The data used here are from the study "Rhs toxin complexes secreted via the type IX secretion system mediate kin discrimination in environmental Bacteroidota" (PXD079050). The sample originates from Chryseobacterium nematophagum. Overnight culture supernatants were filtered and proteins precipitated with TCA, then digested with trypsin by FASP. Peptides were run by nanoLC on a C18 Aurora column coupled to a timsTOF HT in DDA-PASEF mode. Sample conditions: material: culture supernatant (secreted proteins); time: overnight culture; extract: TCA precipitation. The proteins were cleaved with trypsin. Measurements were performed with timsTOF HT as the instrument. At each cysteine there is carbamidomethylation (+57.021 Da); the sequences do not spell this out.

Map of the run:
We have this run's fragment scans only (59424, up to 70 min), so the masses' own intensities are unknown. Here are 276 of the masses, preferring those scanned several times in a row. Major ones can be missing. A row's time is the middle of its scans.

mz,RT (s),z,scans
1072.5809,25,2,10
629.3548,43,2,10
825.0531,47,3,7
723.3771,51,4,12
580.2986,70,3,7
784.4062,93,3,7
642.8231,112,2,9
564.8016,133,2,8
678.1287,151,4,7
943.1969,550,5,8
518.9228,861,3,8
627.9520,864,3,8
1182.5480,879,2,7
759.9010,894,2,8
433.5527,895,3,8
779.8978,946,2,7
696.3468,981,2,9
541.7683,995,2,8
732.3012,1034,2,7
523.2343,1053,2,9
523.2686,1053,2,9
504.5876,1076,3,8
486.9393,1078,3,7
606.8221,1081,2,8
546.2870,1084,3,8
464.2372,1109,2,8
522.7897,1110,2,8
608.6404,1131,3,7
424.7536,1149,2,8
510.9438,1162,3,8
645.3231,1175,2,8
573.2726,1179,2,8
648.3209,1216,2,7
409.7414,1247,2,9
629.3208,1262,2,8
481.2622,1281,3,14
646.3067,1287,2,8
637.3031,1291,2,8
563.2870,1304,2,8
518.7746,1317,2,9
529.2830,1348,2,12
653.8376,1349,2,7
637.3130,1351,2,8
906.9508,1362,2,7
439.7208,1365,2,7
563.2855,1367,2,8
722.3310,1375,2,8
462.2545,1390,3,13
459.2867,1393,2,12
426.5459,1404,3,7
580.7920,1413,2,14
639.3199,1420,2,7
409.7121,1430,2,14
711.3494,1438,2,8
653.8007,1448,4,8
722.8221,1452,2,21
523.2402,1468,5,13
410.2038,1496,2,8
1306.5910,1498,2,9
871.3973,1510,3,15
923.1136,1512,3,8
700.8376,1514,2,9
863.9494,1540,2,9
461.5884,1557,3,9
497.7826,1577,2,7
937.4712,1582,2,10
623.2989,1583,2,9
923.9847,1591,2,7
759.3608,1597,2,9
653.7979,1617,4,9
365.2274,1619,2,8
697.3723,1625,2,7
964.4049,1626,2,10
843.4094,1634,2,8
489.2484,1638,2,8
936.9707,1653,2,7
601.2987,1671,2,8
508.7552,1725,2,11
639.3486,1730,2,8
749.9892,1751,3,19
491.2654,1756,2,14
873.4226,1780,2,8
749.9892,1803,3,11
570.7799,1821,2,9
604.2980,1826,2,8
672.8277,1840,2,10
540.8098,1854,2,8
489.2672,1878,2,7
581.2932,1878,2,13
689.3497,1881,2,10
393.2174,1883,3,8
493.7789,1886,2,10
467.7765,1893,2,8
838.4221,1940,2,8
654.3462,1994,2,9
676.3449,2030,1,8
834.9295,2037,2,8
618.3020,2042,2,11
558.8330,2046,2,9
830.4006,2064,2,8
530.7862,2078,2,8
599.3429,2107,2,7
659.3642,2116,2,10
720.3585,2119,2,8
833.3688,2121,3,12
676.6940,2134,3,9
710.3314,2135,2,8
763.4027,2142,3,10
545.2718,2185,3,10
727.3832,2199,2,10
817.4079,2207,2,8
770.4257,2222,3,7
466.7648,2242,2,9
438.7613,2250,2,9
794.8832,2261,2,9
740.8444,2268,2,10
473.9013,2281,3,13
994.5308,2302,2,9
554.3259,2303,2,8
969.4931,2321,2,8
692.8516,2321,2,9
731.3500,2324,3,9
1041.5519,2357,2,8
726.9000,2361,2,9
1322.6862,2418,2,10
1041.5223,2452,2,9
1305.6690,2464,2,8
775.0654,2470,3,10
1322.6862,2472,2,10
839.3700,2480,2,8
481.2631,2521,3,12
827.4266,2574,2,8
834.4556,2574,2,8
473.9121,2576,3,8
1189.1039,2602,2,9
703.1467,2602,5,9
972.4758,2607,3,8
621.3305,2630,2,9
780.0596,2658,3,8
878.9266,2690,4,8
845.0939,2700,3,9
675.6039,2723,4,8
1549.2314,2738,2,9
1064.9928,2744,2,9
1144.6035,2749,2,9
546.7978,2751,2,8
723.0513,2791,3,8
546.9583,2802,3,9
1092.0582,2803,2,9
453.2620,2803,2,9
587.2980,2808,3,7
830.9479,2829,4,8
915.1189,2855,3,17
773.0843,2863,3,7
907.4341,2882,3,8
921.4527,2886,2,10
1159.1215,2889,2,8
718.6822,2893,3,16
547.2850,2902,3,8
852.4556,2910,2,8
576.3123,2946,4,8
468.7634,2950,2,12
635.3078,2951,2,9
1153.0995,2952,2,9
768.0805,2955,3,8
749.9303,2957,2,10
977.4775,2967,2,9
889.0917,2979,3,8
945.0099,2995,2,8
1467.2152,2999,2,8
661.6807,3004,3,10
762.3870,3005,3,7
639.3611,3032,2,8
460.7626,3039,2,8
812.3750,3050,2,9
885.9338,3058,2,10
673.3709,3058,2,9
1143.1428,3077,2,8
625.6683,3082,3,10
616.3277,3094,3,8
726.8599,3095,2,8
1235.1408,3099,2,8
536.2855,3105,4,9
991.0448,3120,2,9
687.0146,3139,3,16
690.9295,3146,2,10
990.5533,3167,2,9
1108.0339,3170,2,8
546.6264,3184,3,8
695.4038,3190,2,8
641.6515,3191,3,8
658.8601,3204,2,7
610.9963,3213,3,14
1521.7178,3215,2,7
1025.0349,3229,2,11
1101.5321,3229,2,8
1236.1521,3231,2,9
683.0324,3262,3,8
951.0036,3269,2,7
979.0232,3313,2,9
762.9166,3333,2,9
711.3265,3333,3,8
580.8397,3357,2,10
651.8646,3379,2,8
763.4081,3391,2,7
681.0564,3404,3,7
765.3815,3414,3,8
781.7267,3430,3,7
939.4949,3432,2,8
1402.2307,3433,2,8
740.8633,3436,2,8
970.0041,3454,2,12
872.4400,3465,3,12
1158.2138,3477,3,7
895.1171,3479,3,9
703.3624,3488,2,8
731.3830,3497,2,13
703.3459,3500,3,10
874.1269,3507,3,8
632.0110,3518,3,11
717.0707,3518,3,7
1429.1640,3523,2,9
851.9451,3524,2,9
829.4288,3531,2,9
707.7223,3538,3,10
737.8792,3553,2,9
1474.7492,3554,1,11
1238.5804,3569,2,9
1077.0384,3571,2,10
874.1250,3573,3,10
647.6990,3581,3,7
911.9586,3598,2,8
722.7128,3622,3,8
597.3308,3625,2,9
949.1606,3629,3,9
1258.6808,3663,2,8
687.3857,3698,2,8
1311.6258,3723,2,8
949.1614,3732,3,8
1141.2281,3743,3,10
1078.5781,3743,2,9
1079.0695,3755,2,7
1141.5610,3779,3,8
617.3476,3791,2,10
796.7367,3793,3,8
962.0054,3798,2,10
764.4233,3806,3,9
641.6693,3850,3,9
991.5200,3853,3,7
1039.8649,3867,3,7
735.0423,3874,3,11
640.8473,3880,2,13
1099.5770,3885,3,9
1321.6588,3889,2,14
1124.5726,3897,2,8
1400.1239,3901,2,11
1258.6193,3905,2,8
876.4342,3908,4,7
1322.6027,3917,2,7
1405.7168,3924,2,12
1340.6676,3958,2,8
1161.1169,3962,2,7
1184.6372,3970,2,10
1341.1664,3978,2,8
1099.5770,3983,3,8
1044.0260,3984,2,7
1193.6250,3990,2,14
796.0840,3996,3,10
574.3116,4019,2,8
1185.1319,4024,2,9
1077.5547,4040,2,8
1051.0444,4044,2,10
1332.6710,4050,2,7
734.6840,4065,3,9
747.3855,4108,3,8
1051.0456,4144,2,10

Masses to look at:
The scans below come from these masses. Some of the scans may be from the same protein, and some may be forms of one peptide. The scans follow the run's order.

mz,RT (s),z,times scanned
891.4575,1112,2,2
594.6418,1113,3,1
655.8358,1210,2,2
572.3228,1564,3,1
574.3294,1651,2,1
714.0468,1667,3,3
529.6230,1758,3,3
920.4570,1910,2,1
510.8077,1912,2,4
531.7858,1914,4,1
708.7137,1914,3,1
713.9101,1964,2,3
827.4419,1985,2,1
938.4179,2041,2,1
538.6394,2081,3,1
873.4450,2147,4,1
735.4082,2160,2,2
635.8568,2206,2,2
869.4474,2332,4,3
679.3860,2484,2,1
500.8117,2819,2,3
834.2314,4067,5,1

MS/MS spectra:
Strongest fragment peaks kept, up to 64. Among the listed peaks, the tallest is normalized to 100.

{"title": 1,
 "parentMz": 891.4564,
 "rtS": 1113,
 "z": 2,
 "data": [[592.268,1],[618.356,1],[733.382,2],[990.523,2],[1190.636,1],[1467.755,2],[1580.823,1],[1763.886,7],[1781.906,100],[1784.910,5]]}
Peptide matches: {"SNINYTVEKDKTNQK": "fairly high, 90%"}
Fragment matches: prec 1781.906, y12 1467.755, y6 733.382, y8 990.523, y13 1580.823, y5 618.356, y10 1190.636, b5 592.268

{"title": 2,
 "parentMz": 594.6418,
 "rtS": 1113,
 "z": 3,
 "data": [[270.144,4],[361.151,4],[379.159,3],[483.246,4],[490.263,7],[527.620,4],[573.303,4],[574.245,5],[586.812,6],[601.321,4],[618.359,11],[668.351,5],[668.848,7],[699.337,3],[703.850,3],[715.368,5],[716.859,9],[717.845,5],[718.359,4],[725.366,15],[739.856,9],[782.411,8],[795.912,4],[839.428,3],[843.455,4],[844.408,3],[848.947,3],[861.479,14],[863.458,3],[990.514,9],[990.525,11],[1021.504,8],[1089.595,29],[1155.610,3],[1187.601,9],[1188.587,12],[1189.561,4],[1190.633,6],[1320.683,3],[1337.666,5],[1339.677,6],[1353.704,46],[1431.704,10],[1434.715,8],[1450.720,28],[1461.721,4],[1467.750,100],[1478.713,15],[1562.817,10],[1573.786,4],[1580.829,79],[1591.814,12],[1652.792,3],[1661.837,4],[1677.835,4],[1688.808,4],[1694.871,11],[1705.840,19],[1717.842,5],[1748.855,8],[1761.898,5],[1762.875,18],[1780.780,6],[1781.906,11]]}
The same neutral mass as scan 1, at another charge and at about the same time. Recurring here: that scan's y5, y8, y10, y12 and y13.
Peptide matches: {"SNINYTVEKDKTNQK": "high, 99%"}
Fragment matches: y12 1467.750, y13 1580.829, y11 1353.704, y9 1089.595, y12-NH3 1450.720, y12-H2O²⁺ 725.366, y7 861.479, y8 990.525, prec 1781.906, y5 618.359, y14 1694.871, y13-H2O 1562.817, y13-NH3²⁺ 782.411, y4 490.263, y11-NH3²⁺ 668.848, y10-H2O²⁺ 586.812, y10 1190.633, y11-H2O²⁺ 668.351, y6-H2O 715.368, y14-NH3 1677.835, int(NYT-H2O) 361.151, int(NYT) 379.159, y14-NH3²⁺ 839.428

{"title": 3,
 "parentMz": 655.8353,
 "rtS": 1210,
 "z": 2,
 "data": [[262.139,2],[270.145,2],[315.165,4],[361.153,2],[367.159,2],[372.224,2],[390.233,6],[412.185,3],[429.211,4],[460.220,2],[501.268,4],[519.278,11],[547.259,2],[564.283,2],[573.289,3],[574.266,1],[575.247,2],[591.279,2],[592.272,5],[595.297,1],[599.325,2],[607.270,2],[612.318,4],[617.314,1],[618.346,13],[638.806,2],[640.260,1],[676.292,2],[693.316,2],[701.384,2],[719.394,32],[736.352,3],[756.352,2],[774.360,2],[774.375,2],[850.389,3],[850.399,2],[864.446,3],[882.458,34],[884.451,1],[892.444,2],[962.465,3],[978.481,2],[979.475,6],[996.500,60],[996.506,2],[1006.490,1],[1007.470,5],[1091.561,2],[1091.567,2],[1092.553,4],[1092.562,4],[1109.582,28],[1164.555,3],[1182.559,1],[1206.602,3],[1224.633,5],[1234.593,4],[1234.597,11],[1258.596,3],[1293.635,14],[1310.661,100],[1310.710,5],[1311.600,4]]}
Compared with scan 1, the neutral mass is about 471.24 Da lighter. The peaks in common include that scan's b5. Shifted by that mass: that scan's y6 to 262.139 (y2 here), y8 to 519.278 (y4 here), y10 to 719.394 (y6 here), y12 to 996.500 (y8 here), y13 to 1109.582 (y9 here).
Peptide matches: {"SNINYTVEKDK": "high, 99%"}
Fragment matches: prec 1310.661, y8 996.500, y7 882.458, y6 719.394, y9 1109.582, y5 618.346, y4 519.278, y8-NH3 979.475, y3 390.233, b5 592.272, b3 315.165, y9-NH3 1092.553, y10²⁺ 612.318, y4-H2O 501.268, b4 429.211, y7-H2O 864.446, b4-NH3 412.185, y10-NH3 1206.602, b10 1164.555, y9-H2O 1091.567, y6-H2O 701.384, b7-H2O 774.375, b6-NH3 676.292, b6 693.316, y3-H2O 372.224, y8-H2O 978.481, b5-NH3 575.247, y2 262.139, b5-H2O 574.266

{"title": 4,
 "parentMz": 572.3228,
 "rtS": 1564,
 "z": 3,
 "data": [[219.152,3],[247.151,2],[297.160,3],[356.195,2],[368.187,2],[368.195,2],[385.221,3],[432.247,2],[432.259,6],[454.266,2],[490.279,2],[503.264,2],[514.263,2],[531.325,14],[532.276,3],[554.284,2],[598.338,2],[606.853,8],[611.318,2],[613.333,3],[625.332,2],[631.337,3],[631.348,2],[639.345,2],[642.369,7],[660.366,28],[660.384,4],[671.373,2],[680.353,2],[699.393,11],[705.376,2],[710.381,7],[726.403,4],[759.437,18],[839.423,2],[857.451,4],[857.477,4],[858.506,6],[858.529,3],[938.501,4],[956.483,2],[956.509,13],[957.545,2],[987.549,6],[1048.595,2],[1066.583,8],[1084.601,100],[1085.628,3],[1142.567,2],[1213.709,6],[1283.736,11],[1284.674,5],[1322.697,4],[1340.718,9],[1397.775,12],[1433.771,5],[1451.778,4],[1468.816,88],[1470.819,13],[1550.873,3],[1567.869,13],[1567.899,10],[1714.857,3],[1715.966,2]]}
Peptide matches: {"FVANAKPEVVEVERK": "high, 99%"}
Fragment matches: y9 1084.601, y13 1468.816, y5 660.366, y6 759.437, y4 531.325, y14 1567.869, y12 1397.775, y11 1283.736, y12²⁺ 699.393, y9-H2O 1066.583, y10²⁺ 606.853, y11²⁺ 642.369, y8 987.549, y7 858.506, y3 432.259, y13-NH3 1451.778, b9-H2O 938.501, b8 857.451, y13-NH3²⁺ 726.403, int(VER) 385.221, y14-NH3 1550.873, a2 219.152, int(KPEV) 454.266, int(EVER) 514.263, b7-NH3²⁺ 356.195, y13³⁺ 490.279, b5 503.264, y10-NH3²⁺ 598.338, int(PEVVE) 554.284

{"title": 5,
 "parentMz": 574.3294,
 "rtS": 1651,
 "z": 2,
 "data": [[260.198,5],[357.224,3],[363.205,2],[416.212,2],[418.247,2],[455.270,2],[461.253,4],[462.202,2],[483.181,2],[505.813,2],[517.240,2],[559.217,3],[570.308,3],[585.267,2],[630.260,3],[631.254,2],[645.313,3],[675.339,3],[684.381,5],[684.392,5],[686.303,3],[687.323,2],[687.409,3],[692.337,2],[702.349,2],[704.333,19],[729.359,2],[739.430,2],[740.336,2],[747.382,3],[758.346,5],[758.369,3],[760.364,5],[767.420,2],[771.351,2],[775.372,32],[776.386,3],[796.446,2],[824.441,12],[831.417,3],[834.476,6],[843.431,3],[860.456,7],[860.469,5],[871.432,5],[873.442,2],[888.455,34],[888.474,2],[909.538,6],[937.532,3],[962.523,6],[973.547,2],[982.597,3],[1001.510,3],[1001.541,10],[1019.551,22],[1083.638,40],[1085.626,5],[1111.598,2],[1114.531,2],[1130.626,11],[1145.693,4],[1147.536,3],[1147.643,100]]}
Peptide matches: {"KGGAFNEAIIK": "high, 99%"}
Fragment matches: prec 1147.643, b9 888.455, b8 775.372, y10 1019.551, b7 704.333, b10 1001.541, a9 860.456, y7 834.476, y9 962.523, b8-NH3 758.346, y2 260.198, b9-NH3 871.432, b5 461.253, a8 747.382, y6 687.409, a10 973.547, y8-NH3 888.474, b7-NH3 687.323

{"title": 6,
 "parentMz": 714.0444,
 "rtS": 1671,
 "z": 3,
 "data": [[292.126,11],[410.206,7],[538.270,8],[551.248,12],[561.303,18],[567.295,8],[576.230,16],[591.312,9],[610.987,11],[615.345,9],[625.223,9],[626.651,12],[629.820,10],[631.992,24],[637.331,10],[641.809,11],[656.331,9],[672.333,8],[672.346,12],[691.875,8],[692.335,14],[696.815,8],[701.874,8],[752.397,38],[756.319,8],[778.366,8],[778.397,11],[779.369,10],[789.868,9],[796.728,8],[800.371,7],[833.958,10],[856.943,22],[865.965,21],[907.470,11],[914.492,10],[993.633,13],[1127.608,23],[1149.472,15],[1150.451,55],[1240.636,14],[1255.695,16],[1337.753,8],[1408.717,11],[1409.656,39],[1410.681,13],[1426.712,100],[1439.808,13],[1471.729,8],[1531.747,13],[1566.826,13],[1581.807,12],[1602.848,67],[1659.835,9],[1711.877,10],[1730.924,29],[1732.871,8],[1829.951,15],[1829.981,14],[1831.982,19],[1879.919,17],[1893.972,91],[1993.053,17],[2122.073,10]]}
Peptide matches: {"FVYQVTM[+15.9949]KPEVANKNDIK": "fairly high, 90%"}
Fragment matches: y16 1893.972, y14 1602.848, y13²⁺ 752.397, y15 1730.924, y10 1127.608, y15-H2O²⁺ 856.943, y15²⁺ 865.965, y17 1993.053, y11 1255.695, y16-CH4SO 1829.981, y15-CH4SO²⁺ 833.958, b5 637.331, y12²⁺ 701.874, b4 538.270, b3 410.206

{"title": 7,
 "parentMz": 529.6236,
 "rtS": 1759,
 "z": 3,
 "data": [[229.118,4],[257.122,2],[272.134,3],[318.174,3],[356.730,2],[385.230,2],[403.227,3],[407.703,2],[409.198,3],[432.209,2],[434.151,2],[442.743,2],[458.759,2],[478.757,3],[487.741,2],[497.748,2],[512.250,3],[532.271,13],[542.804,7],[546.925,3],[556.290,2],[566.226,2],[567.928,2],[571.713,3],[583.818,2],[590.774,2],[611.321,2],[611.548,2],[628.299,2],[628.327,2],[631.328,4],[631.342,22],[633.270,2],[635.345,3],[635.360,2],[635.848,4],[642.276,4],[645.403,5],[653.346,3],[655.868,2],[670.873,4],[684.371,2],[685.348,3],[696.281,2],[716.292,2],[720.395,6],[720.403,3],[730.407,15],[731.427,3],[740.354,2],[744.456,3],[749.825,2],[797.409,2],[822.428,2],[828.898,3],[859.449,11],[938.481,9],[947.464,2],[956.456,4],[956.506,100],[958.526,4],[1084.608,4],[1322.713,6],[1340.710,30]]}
Against scan 4, this peptide measures about 128.10 Da lighter. Shifted by that mass: that scan's y4 to 403.227 (y3 here), y5 to 532.271 (y4 here), y6 to 631.342 (y5 here), y7 to 730.407 (y6 here), y8 to 859.449 (y7 here).
Peptide matches: {"FVANAKPEVVEVER": "high, 99%"}
Fragment matches: b9 956.506, y12 1340.710, y5 631.342, y6 730.407, y4 532.271, y7 859.449, y8-H2O 938.481, y9²⁺ 542.804, y13²⁺ 720.395, y12-H2O 1322.713, y12²⁺ 670.873, y9 1084.608, int(EV) 229.118, y11²⁺+i 635.848, int(PEVVEV) 653.346, b9²⁺ 478.757, y3 403.227, y11²⁺ 635.345, b11-H2O²⁺ 583.818, int(ANA) 257.122

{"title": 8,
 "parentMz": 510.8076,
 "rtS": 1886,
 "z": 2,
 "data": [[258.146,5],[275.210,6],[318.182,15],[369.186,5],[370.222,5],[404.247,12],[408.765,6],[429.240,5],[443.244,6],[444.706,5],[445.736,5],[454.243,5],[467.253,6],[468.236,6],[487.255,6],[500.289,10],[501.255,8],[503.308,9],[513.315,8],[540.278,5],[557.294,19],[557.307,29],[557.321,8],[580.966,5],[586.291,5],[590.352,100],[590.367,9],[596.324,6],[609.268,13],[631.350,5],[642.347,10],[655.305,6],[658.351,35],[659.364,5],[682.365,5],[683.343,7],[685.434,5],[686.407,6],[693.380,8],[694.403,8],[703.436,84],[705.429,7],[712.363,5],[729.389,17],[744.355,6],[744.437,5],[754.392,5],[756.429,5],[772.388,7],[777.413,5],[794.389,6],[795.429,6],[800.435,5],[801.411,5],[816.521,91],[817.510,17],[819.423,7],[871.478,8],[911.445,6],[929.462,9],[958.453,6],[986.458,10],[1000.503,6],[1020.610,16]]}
Peptide matches: {"GFLISVEKK": "high, 99%"}
Fragment matches: y5 590.352, y7 816.521, y6 703.436, prec 1020.610, b3 318.182, y3 404.247, b5-H2O 500.289, y6-NH3 686.407, y7²⁺ 408.765, y2 275.210, int(EK) 258.146, b8-NH3²⁺ 429.240

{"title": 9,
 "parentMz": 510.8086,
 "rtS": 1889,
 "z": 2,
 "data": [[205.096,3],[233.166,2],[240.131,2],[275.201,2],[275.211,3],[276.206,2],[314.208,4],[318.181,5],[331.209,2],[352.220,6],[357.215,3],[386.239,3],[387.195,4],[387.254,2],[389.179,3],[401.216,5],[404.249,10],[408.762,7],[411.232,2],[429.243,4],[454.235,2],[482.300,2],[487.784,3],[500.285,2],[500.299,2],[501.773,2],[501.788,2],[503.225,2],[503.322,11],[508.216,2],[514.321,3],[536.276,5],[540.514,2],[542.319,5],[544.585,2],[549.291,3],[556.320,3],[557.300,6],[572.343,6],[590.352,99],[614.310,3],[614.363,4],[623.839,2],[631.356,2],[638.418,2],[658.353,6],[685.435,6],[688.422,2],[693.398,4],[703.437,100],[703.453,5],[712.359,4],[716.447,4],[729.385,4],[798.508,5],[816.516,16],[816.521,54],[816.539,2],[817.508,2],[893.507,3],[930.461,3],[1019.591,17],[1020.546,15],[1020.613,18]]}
Same precursor as scan 8 and at about the same time. Recurring here: scan 8's b3, y2, y3, y5, y6, y7 and y7²⁺.
Peptide matches: {"GFLISVEKK": "high, 99%"}
Fragment matches: y6 703.437, y5 590.352, y7 816.521, prec 1020.613, y4 503.322, y3 404.249, y7²⁺ 408.762, y6²⁺ 352.220, y5-H2O 572.343, y6-H2O 685.435, b3 318.181, y7-H2O 798.508, b8-NH3²⁺ 429.243, int(LIS) 314.208, y2 275.211, y3-H2O 386.239, int(VEK) 357.215, b2 205.096, b5-H2O 500.285, y8²⁺ 482.300

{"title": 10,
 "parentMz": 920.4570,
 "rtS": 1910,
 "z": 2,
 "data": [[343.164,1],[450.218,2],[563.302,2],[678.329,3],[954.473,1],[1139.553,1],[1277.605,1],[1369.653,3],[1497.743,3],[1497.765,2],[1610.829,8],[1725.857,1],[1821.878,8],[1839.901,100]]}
Peptide matches: {"NDIKTENAYLDISSEK": "high, 99%"}
Fragment matches: prec 1839.901, y14 1610.829, y6 678.329, y13 1497.743, y12 1369.653, y5 563.302, y4 450.218, y8 954.473, b11 1277.605, y15 1725.857, b3 343.164, y10 1139.553

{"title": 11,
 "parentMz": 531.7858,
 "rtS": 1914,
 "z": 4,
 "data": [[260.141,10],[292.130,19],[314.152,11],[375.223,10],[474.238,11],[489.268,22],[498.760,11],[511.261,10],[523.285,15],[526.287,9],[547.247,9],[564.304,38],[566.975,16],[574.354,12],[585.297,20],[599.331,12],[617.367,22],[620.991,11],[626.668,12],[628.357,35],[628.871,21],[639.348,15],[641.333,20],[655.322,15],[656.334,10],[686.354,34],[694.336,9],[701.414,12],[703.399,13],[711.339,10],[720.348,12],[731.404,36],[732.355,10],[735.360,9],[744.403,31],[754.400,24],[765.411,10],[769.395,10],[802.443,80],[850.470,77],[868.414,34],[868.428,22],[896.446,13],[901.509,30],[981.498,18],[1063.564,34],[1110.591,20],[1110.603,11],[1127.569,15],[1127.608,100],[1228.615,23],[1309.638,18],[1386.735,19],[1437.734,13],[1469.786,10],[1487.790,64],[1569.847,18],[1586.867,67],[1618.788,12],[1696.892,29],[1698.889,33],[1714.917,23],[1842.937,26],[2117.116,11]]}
Compared with scan 6, this peptide measures about 16.00 Da lighter. The peaks in common include that scan's y10. Shifted by that mass, divided by the ion's charge: scan 6's y13²⁺ to 744.403, y14 to 1586.867, y15 to 1714.917.
Peptide matches: {"FVYQVTMKPEVANKNDIK": "high, 99%"}
Fragment matches: y10 1127.608, y7 802.443, y14 1586.867, y13 1487.790, y10²⁺ 564.304, y6 731.404, y11²⁺ 628.357, y13²⁺ 744.403, y8 901.509, y15-H2O 1696.892, y15 1714.917, y5 617.367, y4 489.268, y10-NH3 1110.591, y12 1386.735, int(YQ) 292.130, y14-NH3 1569.847, int(PEVANK) 639.348, y16³⁺ 626.668, y3 375.223, y13-H2O 1469.786, int(MK) 260.141

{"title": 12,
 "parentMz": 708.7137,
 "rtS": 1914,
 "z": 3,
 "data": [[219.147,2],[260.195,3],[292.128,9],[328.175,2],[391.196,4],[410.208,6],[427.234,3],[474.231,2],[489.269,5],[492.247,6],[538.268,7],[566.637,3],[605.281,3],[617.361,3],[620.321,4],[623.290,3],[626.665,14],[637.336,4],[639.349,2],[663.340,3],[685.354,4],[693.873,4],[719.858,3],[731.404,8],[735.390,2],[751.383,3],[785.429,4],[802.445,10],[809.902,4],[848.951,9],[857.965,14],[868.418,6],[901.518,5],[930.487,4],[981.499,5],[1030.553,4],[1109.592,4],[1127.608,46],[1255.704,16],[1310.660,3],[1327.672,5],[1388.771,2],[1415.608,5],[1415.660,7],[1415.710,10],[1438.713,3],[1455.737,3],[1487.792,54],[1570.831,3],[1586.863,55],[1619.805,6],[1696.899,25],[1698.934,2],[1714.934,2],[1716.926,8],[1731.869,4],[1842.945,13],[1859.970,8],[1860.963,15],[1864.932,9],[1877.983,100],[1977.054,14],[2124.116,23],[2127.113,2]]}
The same neutral mass as scan 11, at another charge and at about the same time. Shared peaks include scan 11's y6, y7, y8, y10, y13, y14, y15 and y16³⁺.
Peptide matches: {"FVYQVTMKPEVANKNDIK": "high, 99%"}
Fragment matches: y16 1877.983, y14 1586.863, y13 1487.792, y10 1127.608, y15-H2O 1696.899, prec 2124.116, y11 1255.704, y16-NH3 1860.963, y17 1977.054, y15²⁺ 857.965, y16³⁺ 626.665, y7 802.445, b16 1864.932, int(YQ) 292.128, y15-H2O²⁺ 848.951, y16-H2O 1859.970, y6 731.404, b4 538.268, int(YQVT) 492.247, b3 410.208, y4 489.269, y8 901.518, b5 637.336, int(VYQ) 391.196, y12²⁺ 693.873, y16-H2O²⁺ 930.487, y9 1030.553, y10-H2O 1109.592, y2 260.195, y5 617.361, a2 219.147, y13-H2O²⁺ 735.390, y15 1714.934, int(PEVANK) 639.349

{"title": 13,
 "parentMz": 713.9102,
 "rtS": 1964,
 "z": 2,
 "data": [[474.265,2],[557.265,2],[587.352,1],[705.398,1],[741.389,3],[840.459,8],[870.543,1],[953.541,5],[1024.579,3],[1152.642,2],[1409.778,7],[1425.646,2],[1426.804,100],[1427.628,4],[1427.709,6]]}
Peptide matches: {"RGVEDALVIAQQK": "high, 99%"}
Fragment matches: prec 1426.804, b8 840.459, b9 953.541, b10 1024.579, b7 741.389, b11 1152.642, y4 474.265, b5 557.265, y5 587.352, y8 870.543, prec-NH3²⁺ 705.398

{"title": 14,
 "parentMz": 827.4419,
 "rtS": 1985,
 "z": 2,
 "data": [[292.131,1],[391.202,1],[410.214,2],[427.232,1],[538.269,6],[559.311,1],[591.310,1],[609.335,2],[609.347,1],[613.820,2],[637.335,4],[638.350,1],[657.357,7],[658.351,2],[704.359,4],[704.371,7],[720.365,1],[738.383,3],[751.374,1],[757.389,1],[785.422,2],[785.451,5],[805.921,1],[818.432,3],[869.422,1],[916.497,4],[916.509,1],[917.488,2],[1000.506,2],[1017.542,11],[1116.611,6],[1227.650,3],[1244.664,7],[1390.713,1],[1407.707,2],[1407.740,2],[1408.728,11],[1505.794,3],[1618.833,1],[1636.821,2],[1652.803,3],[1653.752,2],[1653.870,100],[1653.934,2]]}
Against scan 11, this peptide measures about 470.24 Da lighter. Moved by the same mass: that scan's y10 to 657.357 (y6 here), y12 to 916.497 (y8 here), y13 to 1017.542 (y9 here), y14 to 1116.611 (y10 here), y15 to 1244.664 (y11 here).
Peptide matches: {"FVYQVTMKPEVANK": "high, 99%"}
Fragment matches: prec 1653.870, y9 1017.542, y11 1244.664, y12²⁺ 704.371, y6 657.357, b4 538.269, y10 1116.611, y7 785.451, y8 916.497, b5 637.335, y11-NH3 1227.650, b6 738.383, prec-H2O²⁺ 818.432, y12 1407.740, y9-NH3 1000.506, b3 410.214, y12-NH3 1390.713, int(VYQ) 391.202, b7 869.422, b6-H2O 720.365

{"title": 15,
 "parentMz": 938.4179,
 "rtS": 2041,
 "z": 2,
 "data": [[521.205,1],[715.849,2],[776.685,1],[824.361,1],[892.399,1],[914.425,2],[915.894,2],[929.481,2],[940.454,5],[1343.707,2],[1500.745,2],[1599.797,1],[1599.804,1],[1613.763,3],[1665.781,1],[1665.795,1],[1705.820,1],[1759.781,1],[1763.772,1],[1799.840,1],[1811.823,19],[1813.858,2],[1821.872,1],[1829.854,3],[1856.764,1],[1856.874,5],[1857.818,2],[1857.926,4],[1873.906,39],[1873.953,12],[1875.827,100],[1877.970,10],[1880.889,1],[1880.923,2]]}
Peptide matches: {"DM[+15.9949]YSYEEERPLNWK": "low, 60%"}
Fragment matches: prec 1875.827, y12 1613.763

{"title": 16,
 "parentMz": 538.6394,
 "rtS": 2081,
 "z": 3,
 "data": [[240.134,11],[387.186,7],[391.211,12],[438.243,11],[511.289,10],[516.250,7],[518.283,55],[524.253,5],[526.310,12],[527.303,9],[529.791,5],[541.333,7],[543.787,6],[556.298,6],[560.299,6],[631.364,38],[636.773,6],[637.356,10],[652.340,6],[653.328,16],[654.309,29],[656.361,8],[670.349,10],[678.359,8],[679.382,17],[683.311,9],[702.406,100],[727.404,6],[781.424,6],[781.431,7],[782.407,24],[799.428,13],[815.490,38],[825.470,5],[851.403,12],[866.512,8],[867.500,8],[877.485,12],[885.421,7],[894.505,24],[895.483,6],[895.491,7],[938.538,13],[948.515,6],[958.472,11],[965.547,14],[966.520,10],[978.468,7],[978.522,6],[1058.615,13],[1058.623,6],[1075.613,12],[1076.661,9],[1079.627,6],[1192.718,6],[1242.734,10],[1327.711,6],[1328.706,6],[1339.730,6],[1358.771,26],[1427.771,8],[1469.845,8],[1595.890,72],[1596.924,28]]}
Peptide matches: {"QKDALDKIAILEEK": "high, 99%"}
Fragment matches: y6 702.406, y4 518.283, y5 631.364, y7 815.490, b6-NH3 654.309, b7-NH3 782.407, b8-H2O 894.505, y12²⁺ 679.382, b6-H2O 653.328, b9-H2O 965.547, b7 799.428, y9 1058.615, b7-H2O²⁺ 391.211, b2-NH3 240.134, y11 1242.734, b9-NH3 966.520, y3-H2O 387.186, b8-NH3 895.491, b10-NH3 1079.627, b7-H2O 781.424

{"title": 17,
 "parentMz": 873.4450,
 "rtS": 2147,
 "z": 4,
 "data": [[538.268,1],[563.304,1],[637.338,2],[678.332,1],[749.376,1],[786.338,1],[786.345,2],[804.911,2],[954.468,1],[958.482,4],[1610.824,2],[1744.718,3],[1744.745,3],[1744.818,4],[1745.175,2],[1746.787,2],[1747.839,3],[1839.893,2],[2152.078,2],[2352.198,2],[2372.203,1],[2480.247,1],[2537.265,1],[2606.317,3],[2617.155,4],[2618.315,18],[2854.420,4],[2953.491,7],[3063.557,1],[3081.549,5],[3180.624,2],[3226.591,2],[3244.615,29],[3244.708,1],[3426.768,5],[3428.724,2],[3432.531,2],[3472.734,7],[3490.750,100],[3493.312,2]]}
Against scan 6, the neutral mass is about 1350.64 Da heavier. Shared peaks include that scan's b4 and b5. Shifted by that mass: scan 6's y11 to 2606.317 (y23 here), y14 to 2953.491 (y26 here), y15 to 3081.549 (y27 here), y16 to 3244.615 (y28 here).
Peptide matches: {"FVYQVTM[+15.9949]KPEVANKNDIKTENAYLDISSEK": "fairly high, 90%"}
Fragment matches: prec 3490.750, y28 3244.615, y26 2953.491, y27 3081.549, y25 2854.420, y23 2606.317, b5 637.338, y16 1839.893, b20 2352.198, y28-CH4SO 3180.624, y14 1610.824, y28-H2O 3226.591, y6 678.332, y5 563.304, y13²⁺ 749.376, y27-H2O 3063.557, b22 2537.265, b4 538.268

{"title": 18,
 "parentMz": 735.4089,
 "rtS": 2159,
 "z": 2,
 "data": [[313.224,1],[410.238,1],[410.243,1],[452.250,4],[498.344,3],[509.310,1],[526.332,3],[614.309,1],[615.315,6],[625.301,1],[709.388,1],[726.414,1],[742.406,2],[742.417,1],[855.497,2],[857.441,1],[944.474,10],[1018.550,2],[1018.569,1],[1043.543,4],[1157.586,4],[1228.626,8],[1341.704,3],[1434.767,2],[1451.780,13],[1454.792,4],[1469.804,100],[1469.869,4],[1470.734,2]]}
Peptide matches: {"KLANVSEIYFGTK": "high, 99%"}
Fragment matches: prec 1469.804, y8 944.474, y11 1228.626, y5 615.315, y9 1043.543, y10 1157.586, y4 452.250, y12 1341.704, a5 498.344, b5 526.332, b8 855.497, b9 1018.550, b7 742.406, b5-NH3 509.310, b4-NH3 410.238, b3 313.224, y7 857.441

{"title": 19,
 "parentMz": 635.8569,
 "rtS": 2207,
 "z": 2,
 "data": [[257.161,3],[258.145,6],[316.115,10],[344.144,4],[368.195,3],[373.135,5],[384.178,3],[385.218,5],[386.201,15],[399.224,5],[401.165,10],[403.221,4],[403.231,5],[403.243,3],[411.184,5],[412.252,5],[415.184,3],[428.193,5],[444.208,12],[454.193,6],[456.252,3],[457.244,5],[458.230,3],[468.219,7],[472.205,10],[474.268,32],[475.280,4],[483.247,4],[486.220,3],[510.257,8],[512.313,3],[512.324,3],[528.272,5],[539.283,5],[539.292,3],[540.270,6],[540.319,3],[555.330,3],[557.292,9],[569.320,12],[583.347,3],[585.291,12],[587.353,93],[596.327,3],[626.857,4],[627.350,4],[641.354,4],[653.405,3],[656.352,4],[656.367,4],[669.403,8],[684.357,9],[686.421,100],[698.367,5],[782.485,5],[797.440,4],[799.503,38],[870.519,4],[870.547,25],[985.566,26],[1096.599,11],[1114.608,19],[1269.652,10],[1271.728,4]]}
Against scan 13, this peptide measures about 156.11 Da lighter. Shared peaks include scan 13's y4, y5 and y8. Shifted by that mass: scan 13's b5 to 401.165 (b4 here), b7 to 585.291 (b6 here), b8 to 684.357 (b7 here), b9 to 797.440 (b8 here).
Peptide matches: {"GVEDALVIAQQK": "high, 99%"}
Fragment matches: y6 686.421, y5 587.353, y7 799.503, y4 474.268, y9 985.566, y8 870.547, y10 1114.608, y3-NH3 386.201, a5 444.208, b6 585.291, y10-H2O 1096.599, b5 472.205, b4 401.165, int(EDA) 316.115, a6 557.292, b7 684.357, y6-NH3 669.403, b5-H2O 454.193, a3 258.145, y4-NH3 457.244, y7-NH3 782.485, y3 403.231, y3-H2O 385.218, int(DALV) 399.224, int(VED) 344.144, b8 797.440, prec-H2O²⁺ 626.857, prec-NH3²⁺ 627.350, y2-H2O 257.161, int(VEDA) 415.184

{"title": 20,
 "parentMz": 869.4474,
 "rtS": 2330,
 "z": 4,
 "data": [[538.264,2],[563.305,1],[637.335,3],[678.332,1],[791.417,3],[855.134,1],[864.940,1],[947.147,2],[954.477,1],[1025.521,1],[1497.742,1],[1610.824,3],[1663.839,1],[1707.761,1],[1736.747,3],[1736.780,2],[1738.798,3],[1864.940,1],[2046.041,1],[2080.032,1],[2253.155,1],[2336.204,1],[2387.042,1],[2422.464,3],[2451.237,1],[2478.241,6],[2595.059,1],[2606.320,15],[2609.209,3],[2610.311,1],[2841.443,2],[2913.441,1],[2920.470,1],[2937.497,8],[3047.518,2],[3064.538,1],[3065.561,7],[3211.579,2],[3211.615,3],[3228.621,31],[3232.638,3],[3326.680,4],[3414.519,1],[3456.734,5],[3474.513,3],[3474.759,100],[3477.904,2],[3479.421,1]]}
Against scan 17, this peptide measures about 15.99 Da lighter. The peaks in common include scan 17's b4, b5, y5, y6, y14 and y23. Moved by the same mass: scan 17's b20 to 2336.204, y26 to 2937.497, y27 to 3065.561, y28 to 3228.621.
Peptide matches: {"FVYQVTMKPEVANKNDIKTENAYLDISSEK": "fairly high, 90%"}
Fragment matches: prec 3474.759, y28 3228.621, y23 2606.320, y26 2937.497, y27 3065.561, y22 2478.241, b5 637.335, y14 1610.824, y7 791.417, y27-H2O 3047.518, y28-NH3 3211.579, b4 538.264, y8 954.477, b20 2336.204, y9 1025.521, b16 1864.940, y6 678.332, y5 563.305, y26-NH3 2920.470, y13 1497.742, prec-H2O⁴⁺ 864.940

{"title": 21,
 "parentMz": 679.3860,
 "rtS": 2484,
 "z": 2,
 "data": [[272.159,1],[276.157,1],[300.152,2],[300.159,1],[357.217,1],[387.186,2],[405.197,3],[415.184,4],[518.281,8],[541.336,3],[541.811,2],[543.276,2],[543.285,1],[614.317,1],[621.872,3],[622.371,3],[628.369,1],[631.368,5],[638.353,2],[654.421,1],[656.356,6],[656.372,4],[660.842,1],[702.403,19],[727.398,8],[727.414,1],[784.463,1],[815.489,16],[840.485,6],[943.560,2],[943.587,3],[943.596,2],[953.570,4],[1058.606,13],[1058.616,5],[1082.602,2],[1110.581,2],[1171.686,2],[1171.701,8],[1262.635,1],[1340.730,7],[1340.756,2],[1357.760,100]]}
Compared with scan 16, this peptide measures about 256.14 Da lighter. Shared peaks include scan 16's y4, y5, y6, y7 and y9. Moved by the same mass: that scan's b7 to 543.276 (b5 here).
Peptide matches: {"DALDKIAILEEK": "high, 99%"}
Fragment matches: prec 1357.760, y6 702.403, y7 815.489, y9 1058.606, b7 727.398, y4 518.281, b8 840.485, b6 656.356, y5 631.368, b9 953.570, b4 415.184, y3 405.197, y8 943.587, y11²⁺+i 622.371, y11²⁺ 621.872, b6-H2O 638.353, y10 1171.686, y3-H2O 387.186, b3 300.152, b10 1082.602, b5 543.276, b10²⁺ 541.811, a6 628.369, y2 276.157, a3 272.159

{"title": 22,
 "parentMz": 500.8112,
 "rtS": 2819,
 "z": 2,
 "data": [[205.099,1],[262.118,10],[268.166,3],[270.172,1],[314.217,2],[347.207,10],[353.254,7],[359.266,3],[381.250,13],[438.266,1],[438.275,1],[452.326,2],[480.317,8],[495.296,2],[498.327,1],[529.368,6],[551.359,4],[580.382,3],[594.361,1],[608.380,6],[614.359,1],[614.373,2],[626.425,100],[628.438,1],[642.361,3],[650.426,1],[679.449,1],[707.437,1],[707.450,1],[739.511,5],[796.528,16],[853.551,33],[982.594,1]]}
Peptide matches: {"FGGLPGLIVK": "high, 99%"}
Fragment matches: y6 626.425, y9 853.551, y8 796.528, int(LPGL) 381.250, b3 262.118, int(PGLIV) 480.317, y5 529.368, y7 739.511, y3 359.266, int(GLP) 268.166, b7 642.361, b2 205.099

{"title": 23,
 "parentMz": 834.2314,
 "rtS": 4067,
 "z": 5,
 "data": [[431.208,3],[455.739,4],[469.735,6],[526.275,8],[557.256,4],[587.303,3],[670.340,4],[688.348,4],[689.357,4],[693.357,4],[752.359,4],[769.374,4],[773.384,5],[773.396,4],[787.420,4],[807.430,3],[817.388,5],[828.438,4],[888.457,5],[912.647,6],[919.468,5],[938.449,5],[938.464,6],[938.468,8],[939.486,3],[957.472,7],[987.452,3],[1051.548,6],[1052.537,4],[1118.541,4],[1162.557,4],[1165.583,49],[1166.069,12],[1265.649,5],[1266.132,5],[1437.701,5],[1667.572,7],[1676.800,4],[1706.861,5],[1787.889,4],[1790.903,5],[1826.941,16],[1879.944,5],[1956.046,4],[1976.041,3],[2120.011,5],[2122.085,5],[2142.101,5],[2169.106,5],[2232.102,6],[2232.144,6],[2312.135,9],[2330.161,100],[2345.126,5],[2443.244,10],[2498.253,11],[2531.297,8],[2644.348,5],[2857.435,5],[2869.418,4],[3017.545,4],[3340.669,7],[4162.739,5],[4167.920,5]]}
Peptide matches: {"TEKPSFTFLVGSTEISIPLSENLDLGEEKEKTEEELK": "low, 60%"}
Fragment matches: y20 2330.161, y20²⁺ 1165.583, y21 2443.244, y20-H2O 2312.135, b9²⁺ 526.275, b9 1051.548, b8 938.464, b8²⁺ 469.735, b17²⁺ 919.468, b16-H2O 1706.861, y18 2120.011, b7-H2O 773.384, y22²⁺ 1265.649, b13-H2O²⁺ 689.357, int(PSFTFL) 693.357, y27 3017.545, y14 1676.800

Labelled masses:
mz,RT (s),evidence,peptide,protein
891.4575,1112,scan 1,SNINYTVEKDKTNQK,GLPGLI family protein (A0A3M7LFR4)
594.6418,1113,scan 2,SNINYTVEKDKTNQK,GLPGLI family protein (A0A3M7LFR4)
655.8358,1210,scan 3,SNINYTVEKDK,GLPGLI family protein (A0A3M7LFR4)
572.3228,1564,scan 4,FVANAKPEVVEVERK,valS
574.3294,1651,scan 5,KGGAFNEAIIK,valS
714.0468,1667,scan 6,FVYQVTM[+15.9949]KPEVANKNDIK,GLPGLI family protein (A0A3M7LFR4)
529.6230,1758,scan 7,FVANAKPEVVEVER,valS
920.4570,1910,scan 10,NDIKTENAYLDISSEK,GLPGLI family protein (A0A3M7LFR4)
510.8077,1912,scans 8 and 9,GFLISVEKK,valS
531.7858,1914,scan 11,FVYQVTMKPEVANKNDIK,GLPGLI family protein (A0A3M7LFR4)
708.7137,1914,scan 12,FVYQVTMKPEVANKNDIK,GLPGLI family protein (A0A3M7LFR4)
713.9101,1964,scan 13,RGVEDALVIAQQK,valS
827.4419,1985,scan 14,FVYQVTMKPEVANK,GLPGLI family protein (A0A3M7LFR4)
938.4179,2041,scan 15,DM[+15.9949]YSYEEERPLNWK (uncertain),"GLPGLI family protein (A0A3M7LFR4), if the peptide is right"
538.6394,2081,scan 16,QKDALDKIAILEEK,valS
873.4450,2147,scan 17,FVYQVTM[+15.9949]KPEVANKNDIKTENAYLDISSEK,GLPGLI family protein (A0A3M7LFR4)
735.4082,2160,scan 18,KLANVSEIYFGTK,valS
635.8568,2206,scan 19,GVEDALVIAQQK,valS
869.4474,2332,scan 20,FVYQVTMKPEVANKNDIKTENAYLDISSEK,GLPGLI family protein (A0A3M7LFR4)
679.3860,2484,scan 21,DALDKIAILEEK,valS
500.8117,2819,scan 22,FGGLPGLIVK,GLPGLI family protein (A0A3M7LFR4)
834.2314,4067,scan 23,TEKPSFTFLVGSTEISIPLSENLDLGEEKEKTEEELK (uncertain),"valS, if the peptide is right"

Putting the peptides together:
- Scans 1, 2, 3, 6, 10, 11, 12, 14, 17, 20 and 22: 7 peptides of GLPGLI family protein (D1632_02695, A0A3M7LFR4). These scans cover residues 23-52, 89-103 and 168-177 of its 288 residues. Scan 15 may belong here too.
- Scans 4, 5, 7, 8, 9, 13, 16, 18, 19 and 21: 9 peptides of Valine--tRNA ligase (valS, A0A3M7L923). These scans cover residues 704-727, 771-783, 824-832, 838-852 and 854-867 of its 871 residues. Scan 23 may belong here too.